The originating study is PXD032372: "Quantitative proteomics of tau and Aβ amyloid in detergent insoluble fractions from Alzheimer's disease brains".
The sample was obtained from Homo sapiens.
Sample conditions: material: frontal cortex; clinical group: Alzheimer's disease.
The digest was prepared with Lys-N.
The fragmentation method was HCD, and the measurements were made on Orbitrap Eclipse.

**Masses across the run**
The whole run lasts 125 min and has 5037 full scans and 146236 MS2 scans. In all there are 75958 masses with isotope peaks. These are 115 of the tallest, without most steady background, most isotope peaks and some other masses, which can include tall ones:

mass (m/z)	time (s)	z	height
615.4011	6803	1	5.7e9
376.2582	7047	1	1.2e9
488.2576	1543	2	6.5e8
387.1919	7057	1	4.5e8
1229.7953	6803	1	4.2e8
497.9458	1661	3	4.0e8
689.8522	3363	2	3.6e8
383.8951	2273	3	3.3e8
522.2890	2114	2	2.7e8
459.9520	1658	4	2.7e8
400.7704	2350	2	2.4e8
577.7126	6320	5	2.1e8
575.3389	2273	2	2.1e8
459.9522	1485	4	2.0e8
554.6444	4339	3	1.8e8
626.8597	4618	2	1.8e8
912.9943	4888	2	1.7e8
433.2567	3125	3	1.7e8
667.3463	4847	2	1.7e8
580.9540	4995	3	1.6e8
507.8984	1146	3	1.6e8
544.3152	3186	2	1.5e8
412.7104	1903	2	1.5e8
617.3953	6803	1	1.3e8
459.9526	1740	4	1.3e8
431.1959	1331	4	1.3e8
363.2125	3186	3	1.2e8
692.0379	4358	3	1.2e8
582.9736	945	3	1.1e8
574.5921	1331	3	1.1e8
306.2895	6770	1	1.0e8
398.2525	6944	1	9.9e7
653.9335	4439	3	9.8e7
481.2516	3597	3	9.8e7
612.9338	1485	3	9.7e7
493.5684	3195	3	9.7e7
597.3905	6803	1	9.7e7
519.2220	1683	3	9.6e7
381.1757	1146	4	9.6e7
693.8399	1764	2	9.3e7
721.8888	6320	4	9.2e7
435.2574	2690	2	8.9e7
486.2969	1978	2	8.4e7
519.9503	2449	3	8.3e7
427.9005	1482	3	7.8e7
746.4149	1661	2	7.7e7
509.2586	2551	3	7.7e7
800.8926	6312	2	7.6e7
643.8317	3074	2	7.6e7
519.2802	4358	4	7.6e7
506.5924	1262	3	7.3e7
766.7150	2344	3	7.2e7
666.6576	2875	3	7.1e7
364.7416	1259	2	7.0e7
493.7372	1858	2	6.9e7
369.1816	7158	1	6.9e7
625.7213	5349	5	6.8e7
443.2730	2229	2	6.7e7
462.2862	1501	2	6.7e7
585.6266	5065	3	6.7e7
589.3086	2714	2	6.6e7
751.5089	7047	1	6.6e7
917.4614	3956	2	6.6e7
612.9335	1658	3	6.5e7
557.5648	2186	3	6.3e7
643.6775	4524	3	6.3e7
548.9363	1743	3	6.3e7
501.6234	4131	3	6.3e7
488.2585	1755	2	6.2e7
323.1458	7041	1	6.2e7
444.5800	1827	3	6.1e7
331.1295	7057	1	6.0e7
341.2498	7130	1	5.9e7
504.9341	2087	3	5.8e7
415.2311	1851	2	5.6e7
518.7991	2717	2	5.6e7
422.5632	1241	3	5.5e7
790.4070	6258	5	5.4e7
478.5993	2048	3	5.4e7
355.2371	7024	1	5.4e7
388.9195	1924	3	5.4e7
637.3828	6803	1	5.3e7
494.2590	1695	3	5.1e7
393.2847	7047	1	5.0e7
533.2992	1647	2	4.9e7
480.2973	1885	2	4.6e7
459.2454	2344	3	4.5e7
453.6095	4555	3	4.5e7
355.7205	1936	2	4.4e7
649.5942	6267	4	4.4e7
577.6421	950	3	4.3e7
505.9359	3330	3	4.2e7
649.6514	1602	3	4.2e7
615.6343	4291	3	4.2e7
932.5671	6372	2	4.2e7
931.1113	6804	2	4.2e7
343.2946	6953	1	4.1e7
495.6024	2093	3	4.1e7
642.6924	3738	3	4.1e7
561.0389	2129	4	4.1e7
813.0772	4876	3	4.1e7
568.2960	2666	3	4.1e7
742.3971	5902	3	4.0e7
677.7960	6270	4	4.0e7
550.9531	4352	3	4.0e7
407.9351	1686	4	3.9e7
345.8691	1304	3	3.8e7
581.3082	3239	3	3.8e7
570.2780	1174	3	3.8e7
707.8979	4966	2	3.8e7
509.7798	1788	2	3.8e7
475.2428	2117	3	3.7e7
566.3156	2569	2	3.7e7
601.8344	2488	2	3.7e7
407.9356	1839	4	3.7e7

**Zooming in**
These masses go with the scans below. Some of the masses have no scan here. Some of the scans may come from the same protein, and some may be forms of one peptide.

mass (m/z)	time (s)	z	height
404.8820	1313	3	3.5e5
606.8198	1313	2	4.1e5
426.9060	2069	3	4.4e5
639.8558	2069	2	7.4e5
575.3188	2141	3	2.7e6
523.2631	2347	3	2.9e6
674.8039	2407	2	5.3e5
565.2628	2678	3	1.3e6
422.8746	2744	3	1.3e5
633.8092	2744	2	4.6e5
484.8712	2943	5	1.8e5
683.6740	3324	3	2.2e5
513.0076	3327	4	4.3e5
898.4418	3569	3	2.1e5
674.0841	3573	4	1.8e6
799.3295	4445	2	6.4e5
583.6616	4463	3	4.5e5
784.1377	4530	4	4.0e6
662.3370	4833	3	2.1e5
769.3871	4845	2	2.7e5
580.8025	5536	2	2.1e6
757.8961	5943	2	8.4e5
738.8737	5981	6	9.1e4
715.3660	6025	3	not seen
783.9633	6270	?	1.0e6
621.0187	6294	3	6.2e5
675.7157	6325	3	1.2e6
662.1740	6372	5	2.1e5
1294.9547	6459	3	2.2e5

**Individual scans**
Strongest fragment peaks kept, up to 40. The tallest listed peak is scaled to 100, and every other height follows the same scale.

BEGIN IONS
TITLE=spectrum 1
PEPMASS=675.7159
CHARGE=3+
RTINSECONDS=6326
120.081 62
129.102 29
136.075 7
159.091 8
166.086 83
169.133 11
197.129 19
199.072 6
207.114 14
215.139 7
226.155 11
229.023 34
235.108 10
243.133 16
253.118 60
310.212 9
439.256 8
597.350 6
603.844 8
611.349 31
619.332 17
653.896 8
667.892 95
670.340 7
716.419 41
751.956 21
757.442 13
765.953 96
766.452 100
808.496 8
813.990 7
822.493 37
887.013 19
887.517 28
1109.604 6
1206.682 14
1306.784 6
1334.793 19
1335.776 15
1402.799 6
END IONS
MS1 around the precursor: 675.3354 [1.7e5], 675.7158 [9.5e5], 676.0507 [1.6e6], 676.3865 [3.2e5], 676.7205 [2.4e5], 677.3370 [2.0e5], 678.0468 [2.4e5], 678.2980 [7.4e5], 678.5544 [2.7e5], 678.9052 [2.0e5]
What each peak is:
166.086,y_1
253.118,y_2
226.155,b_2
611.349,b_11++
667.892,b_12++
716.419,b_13++
765.953,b_14++
822.493,b_15++
887.013,b_16++
235.108,y_2-H2O
197.129,b_4-NH3++
757.442,b_14-NH3++
215.139,internal-LE-CO
243.133,internal-LE
310.212,internal-LPV
439.256,internal-PVLE
120.081,imm F
766.452,b_14++ isotope
887.517,b_16++ isotope
Top hit: KPALEDLRQGLLPVLESF
Estimated probability: 0.90
Source protein: Apolipoprotein A-I (APOA1, P02647)

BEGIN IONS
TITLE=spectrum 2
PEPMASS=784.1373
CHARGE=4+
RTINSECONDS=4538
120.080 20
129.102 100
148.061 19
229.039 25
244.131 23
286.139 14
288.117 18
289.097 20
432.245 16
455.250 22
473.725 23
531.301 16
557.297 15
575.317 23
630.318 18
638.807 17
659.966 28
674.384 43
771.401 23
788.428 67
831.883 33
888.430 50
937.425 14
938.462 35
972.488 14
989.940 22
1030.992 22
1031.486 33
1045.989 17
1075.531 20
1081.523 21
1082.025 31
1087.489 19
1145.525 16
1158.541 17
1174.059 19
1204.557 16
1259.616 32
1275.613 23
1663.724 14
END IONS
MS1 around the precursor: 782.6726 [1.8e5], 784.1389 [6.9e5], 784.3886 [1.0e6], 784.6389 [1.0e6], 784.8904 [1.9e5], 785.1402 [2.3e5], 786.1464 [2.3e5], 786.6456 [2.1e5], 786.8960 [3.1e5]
What each peak is:
432.245,y_4
1075.531,y_10
1204.557,y_11
1275.613,y_12
831.883,y_15++
888.430,y_16++
1030.992,y_19++
1081.523,y_20++
575.317,b_5
674.384,b_6
788.428,b_7
1259.616,b_12
630.318,b_12++
771.401,b_7-NH3
244.131,internal-DK
286.139,internal-PST
288.117,internal-TGE
289.097,internal-C(cam)Q
120.080,imm F
1031.486,y_19++ isotope
1082.025,y_20++ isotope
Top hit: KTFPTVNPSTGEVIC(cam)QVAEGDKEDVDKAV
Estimated probability: 0.90
Source protein: Aldehyde dehydrogenase, mitochondrial (ALDH2, P05091)

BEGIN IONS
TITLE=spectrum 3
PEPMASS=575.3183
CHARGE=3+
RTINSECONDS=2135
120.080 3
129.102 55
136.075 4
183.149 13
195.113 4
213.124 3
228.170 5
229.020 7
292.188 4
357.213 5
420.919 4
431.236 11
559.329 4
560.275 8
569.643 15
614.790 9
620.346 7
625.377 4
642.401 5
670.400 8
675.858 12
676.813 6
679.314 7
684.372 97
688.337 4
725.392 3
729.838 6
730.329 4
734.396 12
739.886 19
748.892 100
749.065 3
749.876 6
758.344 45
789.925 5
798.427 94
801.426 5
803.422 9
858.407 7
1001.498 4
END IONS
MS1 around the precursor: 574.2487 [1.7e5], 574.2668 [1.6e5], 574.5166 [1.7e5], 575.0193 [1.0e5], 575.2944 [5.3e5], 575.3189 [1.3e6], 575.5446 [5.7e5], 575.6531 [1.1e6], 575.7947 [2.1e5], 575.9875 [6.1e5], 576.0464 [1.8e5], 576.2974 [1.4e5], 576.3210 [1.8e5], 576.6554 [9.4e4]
What each peak is:
431.236,y_4
560.275,y_5
688.337,y_6
801.426,y_7
1001.498,y_9
684.372,y_12++
748.892,y_13++
798.427,y_14++
228.170,b_2
357.213,b_3
675.858,y_12-NH3++
739.886,y_13-H2O++
569.643,prec-NH3+++
Top hit: KVEPLRAELQEGARQ
Estimated probability: 0.99
Source protein: Apolipoprotein A-I (APOA1, P02647)

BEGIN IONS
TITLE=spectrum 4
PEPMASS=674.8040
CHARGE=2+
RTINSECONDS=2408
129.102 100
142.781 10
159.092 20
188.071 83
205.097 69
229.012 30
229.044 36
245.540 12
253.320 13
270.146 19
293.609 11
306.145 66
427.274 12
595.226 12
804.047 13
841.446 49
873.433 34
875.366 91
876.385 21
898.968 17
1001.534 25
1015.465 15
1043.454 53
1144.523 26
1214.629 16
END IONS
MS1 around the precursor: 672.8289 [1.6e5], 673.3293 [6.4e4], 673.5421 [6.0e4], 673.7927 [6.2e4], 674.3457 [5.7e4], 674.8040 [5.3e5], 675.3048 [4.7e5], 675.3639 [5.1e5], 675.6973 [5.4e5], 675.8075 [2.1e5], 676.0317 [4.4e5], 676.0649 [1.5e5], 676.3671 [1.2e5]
What each peak is:
205.097,y_1
306.145,y_2
875.366,b_8
1043.454,b_10
1144.523,b_11
1015.465,a_10
270.146,internal-PAT
159.092,imm W
Top hit: KTTGEENDPATW
Estimated probability: 0.90
Source protein: Isoform 6 of Dynamin-1-like protein (DNM1L, O00429-6)

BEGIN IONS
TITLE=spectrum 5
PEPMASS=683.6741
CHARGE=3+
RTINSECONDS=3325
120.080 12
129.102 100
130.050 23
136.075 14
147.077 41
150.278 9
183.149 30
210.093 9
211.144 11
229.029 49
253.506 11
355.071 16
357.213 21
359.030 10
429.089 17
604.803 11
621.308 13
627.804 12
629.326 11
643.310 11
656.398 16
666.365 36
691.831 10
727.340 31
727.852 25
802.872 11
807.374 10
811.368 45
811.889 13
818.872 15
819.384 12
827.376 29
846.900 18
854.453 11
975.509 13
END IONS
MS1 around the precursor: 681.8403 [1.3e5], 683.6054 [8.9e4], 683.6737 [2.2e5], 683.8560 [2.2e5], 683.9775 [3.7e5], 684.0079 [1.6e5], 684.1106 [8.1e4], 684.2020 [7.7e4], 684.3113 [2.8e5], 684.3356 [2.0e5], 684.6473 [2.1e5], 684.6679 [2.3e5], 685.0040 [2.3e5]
What each peak is:
147.077,y_1
357.213,y_3
811.368,y_15++
691.831,b_11++
727.340,b_12++
846.900,b_15++
130.050,y_1-NH3
802.872,b_14-NH3++
136.075,imm Y
Top hit: KWLNVHYHC(cam)SGAPAAPLQ
Estimated probability: 0.90
Source protein: Calcium/calmodulin-dependent protein kinase type II subunit gamma (CAMK2G, Q13555)

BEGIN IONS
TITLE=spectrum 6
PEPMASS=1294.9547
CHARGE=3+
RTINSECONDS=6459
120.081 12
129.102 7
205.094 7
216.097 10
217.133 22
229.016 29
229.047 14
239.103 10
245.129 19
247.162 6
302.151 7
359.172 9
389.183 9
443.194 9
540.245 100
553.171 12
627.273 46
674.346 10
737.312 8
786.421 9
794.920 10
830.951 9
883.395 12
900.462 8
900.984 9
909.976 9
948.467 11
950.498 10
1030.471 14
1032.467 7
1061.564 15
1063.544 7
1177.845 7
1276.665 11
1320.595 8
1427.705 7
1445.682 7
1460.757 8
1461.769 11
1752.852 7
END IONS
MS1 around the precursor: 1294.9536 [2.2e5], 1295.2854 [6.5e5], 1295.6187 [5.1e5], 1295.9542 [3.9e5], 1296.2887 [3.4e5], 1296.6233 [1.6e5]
What each peak is:
239.103,y_2
443.194,y_4
540.245,y_5
627.273,y_6
883.395,y_9
1030.471,y_10
948.467,b_8
1061.564,b_9
1276.665,b_11
674.346,b_12++
1460.757,b_13
794.920,b_14++
737.312,y_7-H2O
786.421,b_14-NH3++
900.462,b_17-H2O++
950.498,b_18-NH3++
216.097,internal-SQ
217.133,internal-PF-CO
245.129,internal-PF
302.151,internal-PFG
359.172,internal-PFGG
389.183,internal-SPFG
553.171,internal-NC(cam)YD
120.081,imm F
1461.769,b_13 isotope
Top hit: KDLDKANYLSQALQAGTVWVNC(cam)YDVFGAQSPFGGY
Estimated probability: 0.90
Source protein: Aldehyde dehydrogenase, mitochondrial (ALDH2, P05091)

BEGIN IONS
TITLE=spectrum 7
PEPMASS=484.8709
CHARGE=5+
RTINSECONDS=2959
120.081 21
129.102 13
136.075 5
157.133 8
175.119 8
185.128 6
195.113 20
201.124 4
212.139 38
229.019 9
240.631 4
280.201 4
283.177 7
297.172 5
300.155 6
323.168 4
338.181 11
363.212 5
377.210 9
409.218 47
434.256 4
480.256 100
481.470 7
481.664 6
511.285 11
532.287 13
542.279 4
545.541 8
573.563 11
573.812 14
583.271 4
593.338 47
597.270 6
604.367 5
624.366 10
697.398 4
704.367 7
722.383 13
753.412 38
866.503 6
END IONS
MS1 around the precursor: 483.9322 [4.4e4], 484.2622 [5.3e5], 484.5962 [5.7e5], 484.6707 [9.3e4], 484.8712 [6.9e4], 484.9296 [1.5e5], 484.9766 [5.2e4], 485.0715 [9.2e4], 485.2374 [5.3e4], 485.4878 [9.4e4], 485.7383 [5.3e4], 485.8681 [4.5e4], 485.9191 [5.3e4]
What each peak is: no ion series assigned
Top hit: not identified

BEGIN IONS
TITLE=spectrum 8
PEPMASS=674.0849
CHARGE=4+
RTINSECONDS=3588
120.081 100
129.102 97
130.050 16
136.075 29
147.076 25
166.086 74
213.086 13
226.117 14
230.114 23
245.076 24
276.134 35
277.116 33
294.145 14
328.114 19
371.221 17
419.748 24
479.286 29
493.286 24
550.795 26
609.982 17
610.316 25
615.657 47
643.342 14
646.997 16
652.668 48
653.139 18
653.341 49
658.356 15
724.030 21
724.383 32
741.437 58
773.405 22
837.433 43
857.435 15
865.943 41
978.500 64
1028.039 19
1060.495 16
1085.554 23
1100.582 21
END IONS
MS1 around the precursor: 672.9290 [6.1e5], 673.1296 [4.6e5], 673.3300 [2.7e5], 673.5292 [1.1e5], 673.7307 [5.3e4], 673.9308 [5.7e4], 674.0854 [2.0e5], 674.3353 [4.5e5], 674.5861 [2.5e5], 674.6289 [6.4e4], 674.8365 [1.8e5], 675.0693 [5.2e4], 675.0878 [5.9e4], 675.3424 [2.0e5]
What each peak is:
166.086,y_1
294.145,y_2
741.437,b_7
371.221,b_7++
419.748,b_8++
493.286,b_9++
1100.582,b_10
550.795,b_10++
658.356,b_12++
773.405,b_14++
837.433,b_15++
865.943,b_16++
609.982,b_17+++
978.500,b_18++
652.668,b_18+++
1028.039,b_19++
1085.554,b_20++
724.030,b_20+++
276.134,y_2-H2O
277.116,y_2-NH3
857.435,b_16-NH3++
226.117,internal-PQ
230.114,internal-TQ
245.076,internal-DE
120.081,imm F
610.316,b_17+++ isotope
Top hit: KSRVVGNPFDSKTEQGPQVDETQF
Estimated probability: 0.99
Source protein: Aldehyde dehydrogenase, mitochondrial (ALDH2, P05091)

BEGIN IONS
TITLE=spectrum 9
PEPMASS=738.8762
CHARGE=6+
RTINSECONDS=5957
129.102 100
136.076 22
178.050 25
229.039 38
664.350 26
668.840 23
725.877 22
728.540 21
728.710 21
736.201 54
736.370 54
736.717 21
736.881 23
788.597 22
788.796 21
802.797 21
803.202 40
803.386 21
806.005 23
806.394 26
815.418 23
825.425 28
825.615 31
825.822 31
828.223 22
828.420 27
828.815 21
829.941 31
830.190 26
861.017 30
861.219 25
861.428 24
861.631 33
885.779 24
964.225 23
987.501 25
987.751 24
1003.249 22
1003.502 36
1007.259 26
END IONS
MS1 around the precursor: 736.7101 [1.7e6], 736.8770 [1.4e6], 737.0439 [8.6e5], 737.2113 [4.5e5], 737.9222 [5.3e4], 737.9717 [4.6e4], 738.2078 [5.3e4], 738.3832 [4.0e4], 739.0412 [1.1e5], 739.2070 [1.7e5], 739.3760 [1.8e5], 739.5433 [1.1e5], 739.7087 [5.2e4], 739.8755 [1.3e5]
What each peak is: no ion series assigned
Top hit: no reliable match

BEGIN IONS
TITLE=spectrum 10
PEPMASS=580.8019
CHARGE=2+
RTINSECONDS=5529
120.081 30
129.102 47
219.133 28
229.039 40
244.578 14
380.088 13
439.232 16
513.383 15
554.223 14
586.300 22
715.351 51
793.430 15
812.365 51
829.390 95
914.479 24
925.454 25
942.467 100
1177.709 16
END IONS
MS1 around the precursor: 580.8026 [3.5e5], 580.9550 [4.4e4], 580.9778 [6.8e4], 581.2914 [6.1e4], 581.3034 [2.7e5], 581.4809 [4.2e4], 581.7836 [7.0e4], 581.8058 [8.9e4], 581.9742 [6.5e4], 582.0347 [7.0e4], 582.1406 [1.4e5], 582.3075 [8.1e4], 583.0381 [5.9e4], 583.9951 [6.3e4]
What each peak is:
219.133,y_2
439.232,b_3
586.300,b_4
829.390,b_6
942.467,b_7
812.365,b_6-NH3
914.479,a_7
554.223,internal-YFEN
120.081,imm F
Top hit: KFYFENLLS
Estimated probability: 0.99
Source protein: Calcium/calmodulin-dependent protein kinase type II subunit gamma (CAMK2G, Q13555)

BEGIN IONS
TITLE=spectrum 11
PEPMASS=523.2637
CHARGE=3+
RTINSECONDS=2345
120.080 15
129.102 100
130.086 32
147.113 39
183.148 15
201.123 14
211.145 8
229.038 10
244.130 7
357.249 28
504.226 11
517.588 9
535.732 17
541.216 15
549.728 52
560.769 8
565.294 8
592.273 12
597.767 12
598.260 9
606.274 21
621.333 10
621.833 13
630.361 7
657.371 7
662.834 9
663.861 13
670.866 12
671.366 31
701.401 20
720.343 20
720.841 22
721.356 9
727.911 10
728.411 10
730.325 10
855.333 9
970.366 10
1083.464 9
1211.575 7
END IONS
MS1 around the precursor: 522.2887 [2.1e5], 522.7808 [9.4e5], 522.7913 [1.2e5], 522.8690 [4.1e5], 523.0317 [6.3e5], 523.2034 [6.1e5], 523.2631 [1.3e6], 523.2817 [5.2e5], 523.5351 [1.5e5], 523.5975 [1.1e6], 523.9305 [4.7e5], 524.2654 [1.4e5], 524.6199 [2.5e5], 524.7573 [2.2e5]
What each peak is:
147.113,y_1
357.249,y_3
630.361,y_5
701.401,y_6
1211.575,y_10
662.834,y_11++
720.343,y_12++
244.130,b_2
730.325,b_6
549.728,b_9++
606.274,b_10++
129.102,y_1-H2O
130.086,y_1-NH3
541.216,b_9-NH3++
597.767,b_10-NH3++
517.588,prec-NH3+++
183.148,internal-IP-CO
211.145,internal-IP
720.841,y_12++ isotope
Top hit: KDLEEDHAC(cam)IPIK
Estimated probability: 0.99
Source protein: Elongation factor 2 (EEF2, P13639)

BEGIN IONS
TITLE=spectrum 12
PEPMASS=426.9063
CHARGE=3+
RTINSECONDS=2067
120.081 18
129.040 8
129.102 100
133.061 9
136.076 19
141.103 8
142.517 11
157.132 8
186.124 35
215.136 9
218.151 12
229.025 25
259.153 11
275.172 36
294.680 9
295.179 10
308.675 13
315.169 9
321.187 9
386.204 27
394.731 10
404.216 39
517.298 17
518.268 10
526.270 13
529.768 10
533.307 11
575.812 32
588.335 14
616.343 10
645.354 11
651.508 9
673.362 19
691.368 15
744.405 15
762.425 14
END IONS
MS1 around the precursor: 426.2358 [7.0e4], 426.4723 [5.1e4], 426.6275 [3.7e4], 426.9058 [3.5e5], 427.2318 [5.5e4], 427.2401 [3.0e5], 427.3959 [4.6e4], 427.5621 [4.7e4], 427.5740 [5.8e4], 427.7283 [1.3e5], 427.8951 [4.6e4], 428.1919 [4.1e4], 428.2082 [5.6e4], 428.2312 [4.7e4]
What each peak is:
218.151,y_2
275.172,y_3
404.216,y_4
517.298,y_5
259.153,y_5++
588.335,y_6
645.354,y_7
575.812,y_12++
533.307,b_5
691.368,b_7
762.425,b_8
386.204,y_4-H2O
616.343,b_6-H2O
308.675,b_6-H2O++
673.362,b_7-H2O
744.405,b_8-H2O
186.124,internal-GK
315.169,internal-EGK
136.076,imm Y
Top hit: KIYAGTGALEGKA
Estimated probability: 0.99
Source protein: Synaptojanin-1 (SYNJ1, O43426)

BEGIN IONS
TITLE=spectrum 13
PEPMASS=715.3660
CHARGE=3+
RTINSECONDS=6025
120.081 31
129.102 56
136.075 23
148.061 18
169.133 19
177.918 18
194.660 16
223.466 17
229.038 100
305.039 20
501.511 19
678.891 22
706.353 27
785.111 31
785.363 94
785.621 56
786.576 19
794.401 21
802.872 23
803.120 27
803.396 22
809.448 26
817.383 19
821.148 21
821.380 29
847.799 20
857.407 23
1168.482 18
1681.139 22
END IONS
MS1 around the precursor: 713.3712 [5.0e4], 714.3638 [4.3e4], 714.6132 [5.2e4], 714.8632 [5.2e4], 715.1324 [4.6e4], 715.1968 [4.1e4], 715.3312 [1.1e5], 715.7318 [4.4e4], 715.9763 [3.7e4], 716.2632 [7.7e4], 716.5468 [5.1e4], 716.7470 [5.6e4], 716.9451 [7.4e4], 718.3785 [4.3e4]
What each peak is: no ion series assigned
Top hit: no confident match

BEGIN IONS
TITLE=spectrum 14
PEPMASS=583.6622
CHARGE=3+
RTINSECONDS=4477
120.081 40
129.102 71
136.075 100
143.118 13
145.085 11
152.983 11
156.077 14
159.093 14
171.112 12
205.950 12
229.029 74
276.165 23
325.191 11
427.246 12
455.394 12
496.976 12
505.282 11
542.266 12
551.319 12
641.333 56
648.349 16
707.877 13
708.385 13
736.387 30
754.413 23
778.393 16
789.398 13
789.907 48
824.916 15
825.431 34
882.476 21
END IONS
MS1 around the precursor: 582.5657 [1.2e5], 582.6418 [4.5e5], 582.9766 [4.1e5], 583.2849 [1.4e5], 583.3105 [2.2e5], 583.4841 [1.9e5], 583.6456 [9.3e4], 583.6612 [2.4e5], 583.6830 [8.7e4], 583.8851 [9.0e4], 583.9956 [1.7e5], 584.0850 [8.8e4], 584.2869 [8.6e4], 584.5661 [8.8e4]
What each peak is:
156.077,y_1
542.266,y_4
641.333,y_5
754.413,y_6
648.349,y_11++
551.319,b_5
276.165,b_5++
882.476,b_8
120.081,imm F
Top hit: KLDPPPFSLIVETRH
Estimated probability: 0.99
Source protein: Synaptojanin-1 (SYNJ1, O43426)

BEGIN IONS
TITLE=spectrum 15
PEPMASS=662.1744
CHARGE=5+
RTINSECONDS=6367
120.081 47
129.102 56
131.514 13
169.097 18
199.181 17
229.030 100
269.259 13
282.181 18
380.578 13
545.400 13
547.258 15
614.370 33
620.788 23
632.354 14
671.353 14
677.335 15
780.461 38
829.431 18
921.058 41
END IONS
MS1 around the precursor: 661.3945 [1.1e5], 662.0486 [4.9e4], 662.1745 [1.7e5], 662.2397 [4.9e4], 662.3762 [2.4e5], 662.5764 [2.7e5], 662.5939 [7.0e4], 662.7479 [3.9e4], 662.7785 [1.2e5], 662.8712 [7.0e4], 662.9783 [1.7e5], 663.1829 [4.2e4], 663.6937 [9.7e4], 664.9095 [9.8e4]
What each peak is:
780.461,y_14++
921.058,y_17++
614.370,y_17+++
129.102,b_2++
547.258,b_9++
620.788,b_10++
677.335,b_11++
169.097,internal-PA
282.181,internal-LPA
120.081,imm F
Top hit: KKGSQEC(cam)FQFILPALPHAIDLLRDAIVKV
Estimated probability: 0.60
Source protein: Gephyrin (GPHN, Q9NQX3), if the peptide is right

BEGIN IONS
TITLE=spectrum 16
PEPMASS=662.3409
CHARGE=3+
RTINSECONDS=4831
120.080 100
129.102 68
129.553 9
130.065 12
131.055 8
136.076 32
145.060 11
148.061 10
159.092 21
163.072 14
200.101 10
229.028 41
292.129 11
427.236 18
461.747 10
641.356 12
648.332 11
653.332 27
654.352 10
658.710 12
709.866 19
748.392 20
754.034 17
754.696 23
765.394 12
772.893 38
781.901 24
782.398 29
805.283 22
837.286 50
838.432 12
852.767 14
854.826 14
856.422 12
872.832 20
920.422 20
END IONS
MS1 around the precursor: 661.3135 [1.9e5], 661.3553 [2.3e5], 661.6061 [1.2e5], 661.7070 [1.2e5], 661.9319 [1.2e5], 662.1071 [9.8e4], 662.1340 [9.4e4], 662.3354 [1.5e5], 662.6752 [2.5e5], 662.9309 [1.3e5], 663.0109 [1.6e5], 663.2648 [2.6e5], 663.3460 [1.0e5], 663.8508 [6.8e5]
What each peak is:
163.072,y_2
653.332,b_12++
781.901,b_15++
145.060,y_2-H2O
292.129,y_3-H2O
772.893,b_15-H2O++
120.080,imm F
782.398,b_15++ isotope
Top hit: KSQRPVSNSSSFLGSLFGS
Estimated probability: 0.90
Source protein: IQ motif and SEC7 domain-containing protein 2 (IQSEC2, Q5JU85)

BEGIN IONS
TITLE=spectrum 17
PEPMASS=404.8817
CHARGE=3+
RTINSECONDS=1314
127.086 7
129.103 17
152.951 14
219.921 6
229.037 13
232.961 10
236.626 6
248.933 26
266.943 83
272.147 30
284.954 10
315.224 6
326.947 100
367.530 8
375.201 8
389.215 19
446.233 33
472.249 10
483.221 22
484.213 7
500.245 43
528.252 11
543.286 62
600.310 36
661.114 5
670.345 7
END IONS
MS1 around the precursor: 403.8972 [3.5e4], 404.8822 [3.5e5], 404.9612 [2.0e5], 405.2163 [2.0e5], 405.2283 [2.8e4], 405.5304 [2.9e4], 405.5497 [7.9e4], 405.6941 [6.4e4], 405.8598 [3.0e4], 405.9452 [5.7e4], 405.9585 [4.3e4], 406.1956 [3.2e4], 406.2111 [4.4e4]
What each peak is:
375.201,y_3
446.233,y_4
543.286,y_5
272.147,y_5++
600.310,y_6
500.245,b_5
670.345,b_7
483.221,b_5-NH3
472.249,a_5
Top hit: KGEGQLGPAERA
Estimated probability: 0.90
Source protein: Elongation factor 2 (EEF2, P13639)

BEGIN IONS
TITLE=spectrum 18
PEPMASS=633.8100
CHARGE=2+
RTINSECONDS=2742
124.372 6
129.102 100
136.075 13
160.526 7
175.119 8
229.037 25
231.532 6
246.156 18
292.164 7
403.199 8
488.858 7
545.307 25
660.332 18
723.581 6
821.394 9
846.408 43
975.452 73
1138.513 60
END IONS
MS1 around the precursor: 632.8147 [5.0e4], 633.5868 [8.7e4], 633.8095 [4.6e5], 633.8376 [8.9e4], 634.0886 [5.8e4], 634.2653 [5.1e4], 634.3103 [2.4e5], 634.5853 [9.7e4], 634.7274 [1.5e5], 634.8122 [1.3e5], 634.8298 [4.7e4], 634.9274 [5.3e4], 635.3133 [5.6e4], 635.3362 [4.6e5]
What each peak is:
175.119,y_1
246.156,y_2
545.307,y_5
660.332,y_6
846.408,y_7
975.452,y_8
1138.513,y_9
292.164,b_2
821.394,b_6
403.199,b_3-H2O
136.075,imm Y
Top hit: KYEWDVAEAR
Estimated probability: 0.99
Source protein: Elongation factor 2 (EEF2, P13639)

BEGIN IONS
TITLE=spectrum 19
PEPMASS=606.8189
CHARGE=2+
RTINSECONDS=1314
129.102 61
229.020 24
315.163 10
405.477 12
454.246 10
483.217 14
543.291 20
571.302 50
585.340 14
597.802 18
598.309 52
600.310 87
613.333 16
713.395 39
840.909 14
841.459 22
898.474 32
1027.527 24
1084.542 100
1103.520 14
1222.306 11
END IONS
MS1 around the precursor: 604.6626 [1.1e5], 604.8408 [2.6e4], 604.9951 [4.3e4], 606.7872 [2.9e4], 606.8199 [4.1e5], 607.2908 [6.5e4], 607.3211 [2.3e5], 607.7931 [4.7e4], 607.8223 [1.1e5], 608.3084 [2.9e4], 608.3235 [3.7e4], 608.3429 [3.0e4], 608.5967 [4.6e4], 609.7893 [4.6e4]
What each peak is:
543.291,y_5
600.310,y_6
713.395,y_7
841.459,y_8
898.474,y_9
1027.527,y_10
1084.542,y_11
315.163,b_3
613.333,b_6
483.217,b_5-NH3
585.340,a_6
598.309,prec-NH3++
454.246,internal-PAER
Top hit: KGEGQLGPAERA
Estimated probability: 0.99
Source protein: Elongation factor 2 (EEF2, P13639)

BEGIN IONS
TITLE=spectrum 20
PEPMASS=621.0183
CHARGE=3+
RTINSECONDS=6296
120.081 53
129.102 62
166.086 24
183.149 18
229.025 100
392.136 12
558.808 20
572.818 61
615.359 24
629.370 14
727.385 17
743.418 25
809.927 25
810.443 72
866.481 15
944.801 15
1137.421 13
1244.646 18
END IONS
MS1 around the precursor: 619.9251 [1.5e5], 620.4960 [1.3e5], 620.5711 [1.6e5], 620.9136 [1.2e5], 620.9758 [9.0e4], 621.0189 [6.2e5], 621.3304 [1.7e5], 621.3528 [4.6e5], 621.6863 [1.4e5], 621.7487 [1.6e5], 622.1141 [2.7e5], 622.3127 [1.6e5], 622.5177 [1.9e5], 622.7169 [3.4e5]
What each peak is:
166.086,y_1
810.443,y_13++
572.818,b_9++
629.370,b_10++
743.418,b_12++
120.081,imm F
Top hit: KLPRTFC(cam)QLILDPIF
Estimated probability: 0.90
Source protein: Elongation factor 2 (EEF2, P13639)

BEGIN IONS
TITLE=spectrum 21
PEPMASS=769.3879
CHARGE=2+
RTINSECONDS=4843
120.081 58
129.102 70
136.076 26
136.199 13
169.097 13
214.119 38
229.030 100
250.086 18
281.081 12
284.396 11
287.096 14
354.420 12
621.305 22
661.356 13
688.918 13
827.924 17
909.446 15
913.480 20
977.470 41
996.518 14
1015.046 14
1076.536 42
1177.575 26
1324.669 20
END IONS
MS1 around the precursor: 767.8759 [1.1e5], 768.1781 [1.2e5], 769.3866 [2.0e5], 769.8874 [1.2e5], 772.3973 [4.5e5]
What each peak is:
281.081,y_2
621.305,y_5
977.470,y_8
1076.536,y_9
1177.575,y_10
1324.669,y_11
214.119,b_2
120.081,imm F
Top hit: VNFTVDQIRAIM(ox)D
Estimated probability: 0.99
Source protein: Elongation factor 2 (EEF2, P13639)

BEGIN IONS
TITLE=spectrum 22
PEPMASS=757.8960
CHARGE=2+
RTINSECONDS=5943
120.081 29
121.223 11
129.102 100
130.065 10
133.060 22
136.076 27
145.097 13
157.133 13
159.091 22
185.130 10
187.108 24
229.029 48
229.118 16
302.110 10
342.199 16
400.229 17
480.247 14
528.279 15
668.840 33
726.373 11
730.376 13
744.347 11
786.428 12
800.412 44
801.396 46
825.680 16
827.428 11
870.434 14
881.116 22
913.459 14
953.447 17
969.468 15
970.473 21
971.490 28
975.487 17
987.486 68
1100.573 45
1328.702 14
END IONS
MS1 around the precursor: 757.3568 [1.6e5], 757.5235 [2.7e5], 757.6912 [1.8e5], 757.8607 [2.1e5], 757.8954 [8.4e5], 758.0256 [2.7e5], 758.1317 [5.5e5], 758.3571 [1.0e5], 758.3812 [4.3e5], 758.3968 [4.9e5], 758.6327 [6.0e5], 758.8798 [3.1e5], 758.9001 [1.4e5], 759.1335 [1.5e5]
What each peak is:
187.108,y_2
801.396,b_7
987.486,b_8
1100.573,b_9
1328.702,b_11
969.468,b_8-H2O
970.473,b_8-NH3
528.279,internal-DWLL
159.091,imm W
Top hit: KNQTLTDWLLDAP
Estimated probability: 0.90
Source protein: Synaptojanin-1 (SYNJ1, O43426)

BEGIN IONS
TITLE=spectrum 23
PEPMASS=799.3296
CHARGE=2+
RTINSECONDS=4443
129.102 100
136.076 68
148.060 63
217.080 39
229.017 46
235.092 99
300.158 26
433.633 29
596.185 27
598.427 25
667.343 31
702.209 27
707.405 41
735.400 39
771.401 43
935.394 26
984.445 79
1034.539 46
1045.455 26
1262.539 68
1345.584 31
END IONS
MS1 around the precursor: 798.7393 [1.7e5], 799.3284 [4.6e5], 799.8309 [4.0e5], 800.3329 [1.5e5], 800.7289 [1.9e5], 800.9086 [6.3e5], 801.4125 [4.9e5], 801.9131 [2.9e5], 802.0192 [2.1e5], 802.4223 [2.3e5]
What each peak is:
148.060,y_1
235.092,y_2
667.343,b_5
984.445,b_8
1262.539,b_10
217.080,y_2-H2O
136.076,imm Y
Top hit: KYDLFSDDYDTSE
Estimated probability: 0.90
Source protein: Synaptojanin-1 (SYNJ1, O43426)

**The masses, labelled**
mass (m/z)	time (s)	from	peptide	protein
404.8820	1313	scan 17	KGEGQLGPAERA	EEF2
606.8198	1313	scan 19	KGEGQLGPAERA	EEF2
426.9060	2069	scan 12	KIYAGTGALEGKA	SYNJ1
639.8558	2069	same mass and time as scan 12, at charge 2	KIYAGTGALEGKA	SYNJ1
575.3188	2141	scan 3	KVEPLRAELQEGARQ	APOA1
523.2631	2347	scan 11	KDLEEDHAC(cam)IPIK	EEF2
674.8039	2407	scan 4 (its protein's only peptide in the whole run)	KTTGEENDPATW	DNM1L (rests on one peptide)
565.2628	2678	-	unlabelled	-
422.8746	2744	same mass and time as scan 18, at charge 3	KYEWDVAEAR	EEF2
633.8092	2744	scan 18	KYEWDVAEAR	EEF2
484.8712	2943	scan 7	unlabelled	-
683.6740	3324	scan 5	KWLNVHYHC(cam)SGAPAAPLQ	CAMK2G
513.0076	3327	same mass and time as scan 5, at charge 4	KWLNVHYHC(cam)SGAPAAPLQ	CAMK2G
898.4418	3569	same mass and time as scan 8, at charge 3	KSRVVGNPFDSKTEQGPQVDETQF	ALDH2
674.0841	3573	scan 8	KSRVVGNPFDSKTEQGPQVDETQF	ALDH2
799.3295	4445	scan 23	KYDLFSDDYDTSE	SYNJ1
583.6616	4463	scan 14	KLDPPPFSLIVETRH	SYNJ1
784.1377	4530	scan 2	KTFPTVNPSTGEVIC(cam)QVAEGDKEDVDKAV	ALDH2
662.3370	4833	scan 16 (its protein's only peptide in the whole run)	KSQRPVSNSSSFLGSLFGS	IQSEC2 (rests on one peptide)
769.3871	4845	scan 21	VNFTVDQIRAIM(ox)D	EEF2
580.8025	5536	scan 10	KFYFENLLS	CAMK2G
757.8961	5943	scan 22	KNQTLTDWLLDAP	SYNJ1
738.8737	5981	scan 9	unlabelled	-
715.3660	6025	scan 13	unlabelled	-
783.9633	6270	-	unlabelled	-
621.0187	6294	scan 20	KLPRTFC(cam)QLILDPIF	EEF2
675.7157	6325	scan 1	KPALEDLRQGLLPVLESF	APOA1
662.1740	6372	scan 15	KKGSQEC(cam)FQFILPALPHAIDLLRDAIVKV (uncertain)	GPHN, if the peptide is right
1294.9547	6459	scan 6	KDLDKANYLSQALQAGTVWVNC(cam)YDVFGAQSPFGGY	ALDH2

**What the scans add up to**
- Scans 1 and 3: 2 peptides of Apolipoprotein A-I (APOA1, P02647). These scans cover residues 142-156 and 232-249 of its 267 residues.
- Scans 2, 6 and 8: 3 peptides of Aldehyde dehydrogenase, mitochondrial (ALDH2, P05091). These scans cover residues 52-80, 344-367 and 451-485 of its 517 residues.
- Scans 5 and 10: 2 peptides of Calcium/calmodulin-dependent protein kinase type II subunit gamma (CAMK2G, Q13555). These scans cover residues 476-484 and 541-558 of its 558 residues.
- Scans 11, 17, 18, 19, 20 and 21: 5 peptides of Elongation factor 2 (EEF2, P13639). These scans cover residues 2-14, 239-250, 284-298, 559-571 and 638-647 of its 858 residues.
- Scans 12, 14, 22 and 23: 4 peptides of Synaptojanin-1 (SYNJ1, O43426). These scans cover residues 12-26, 438-450, 554-566 and 785-797 of its 1573 residues.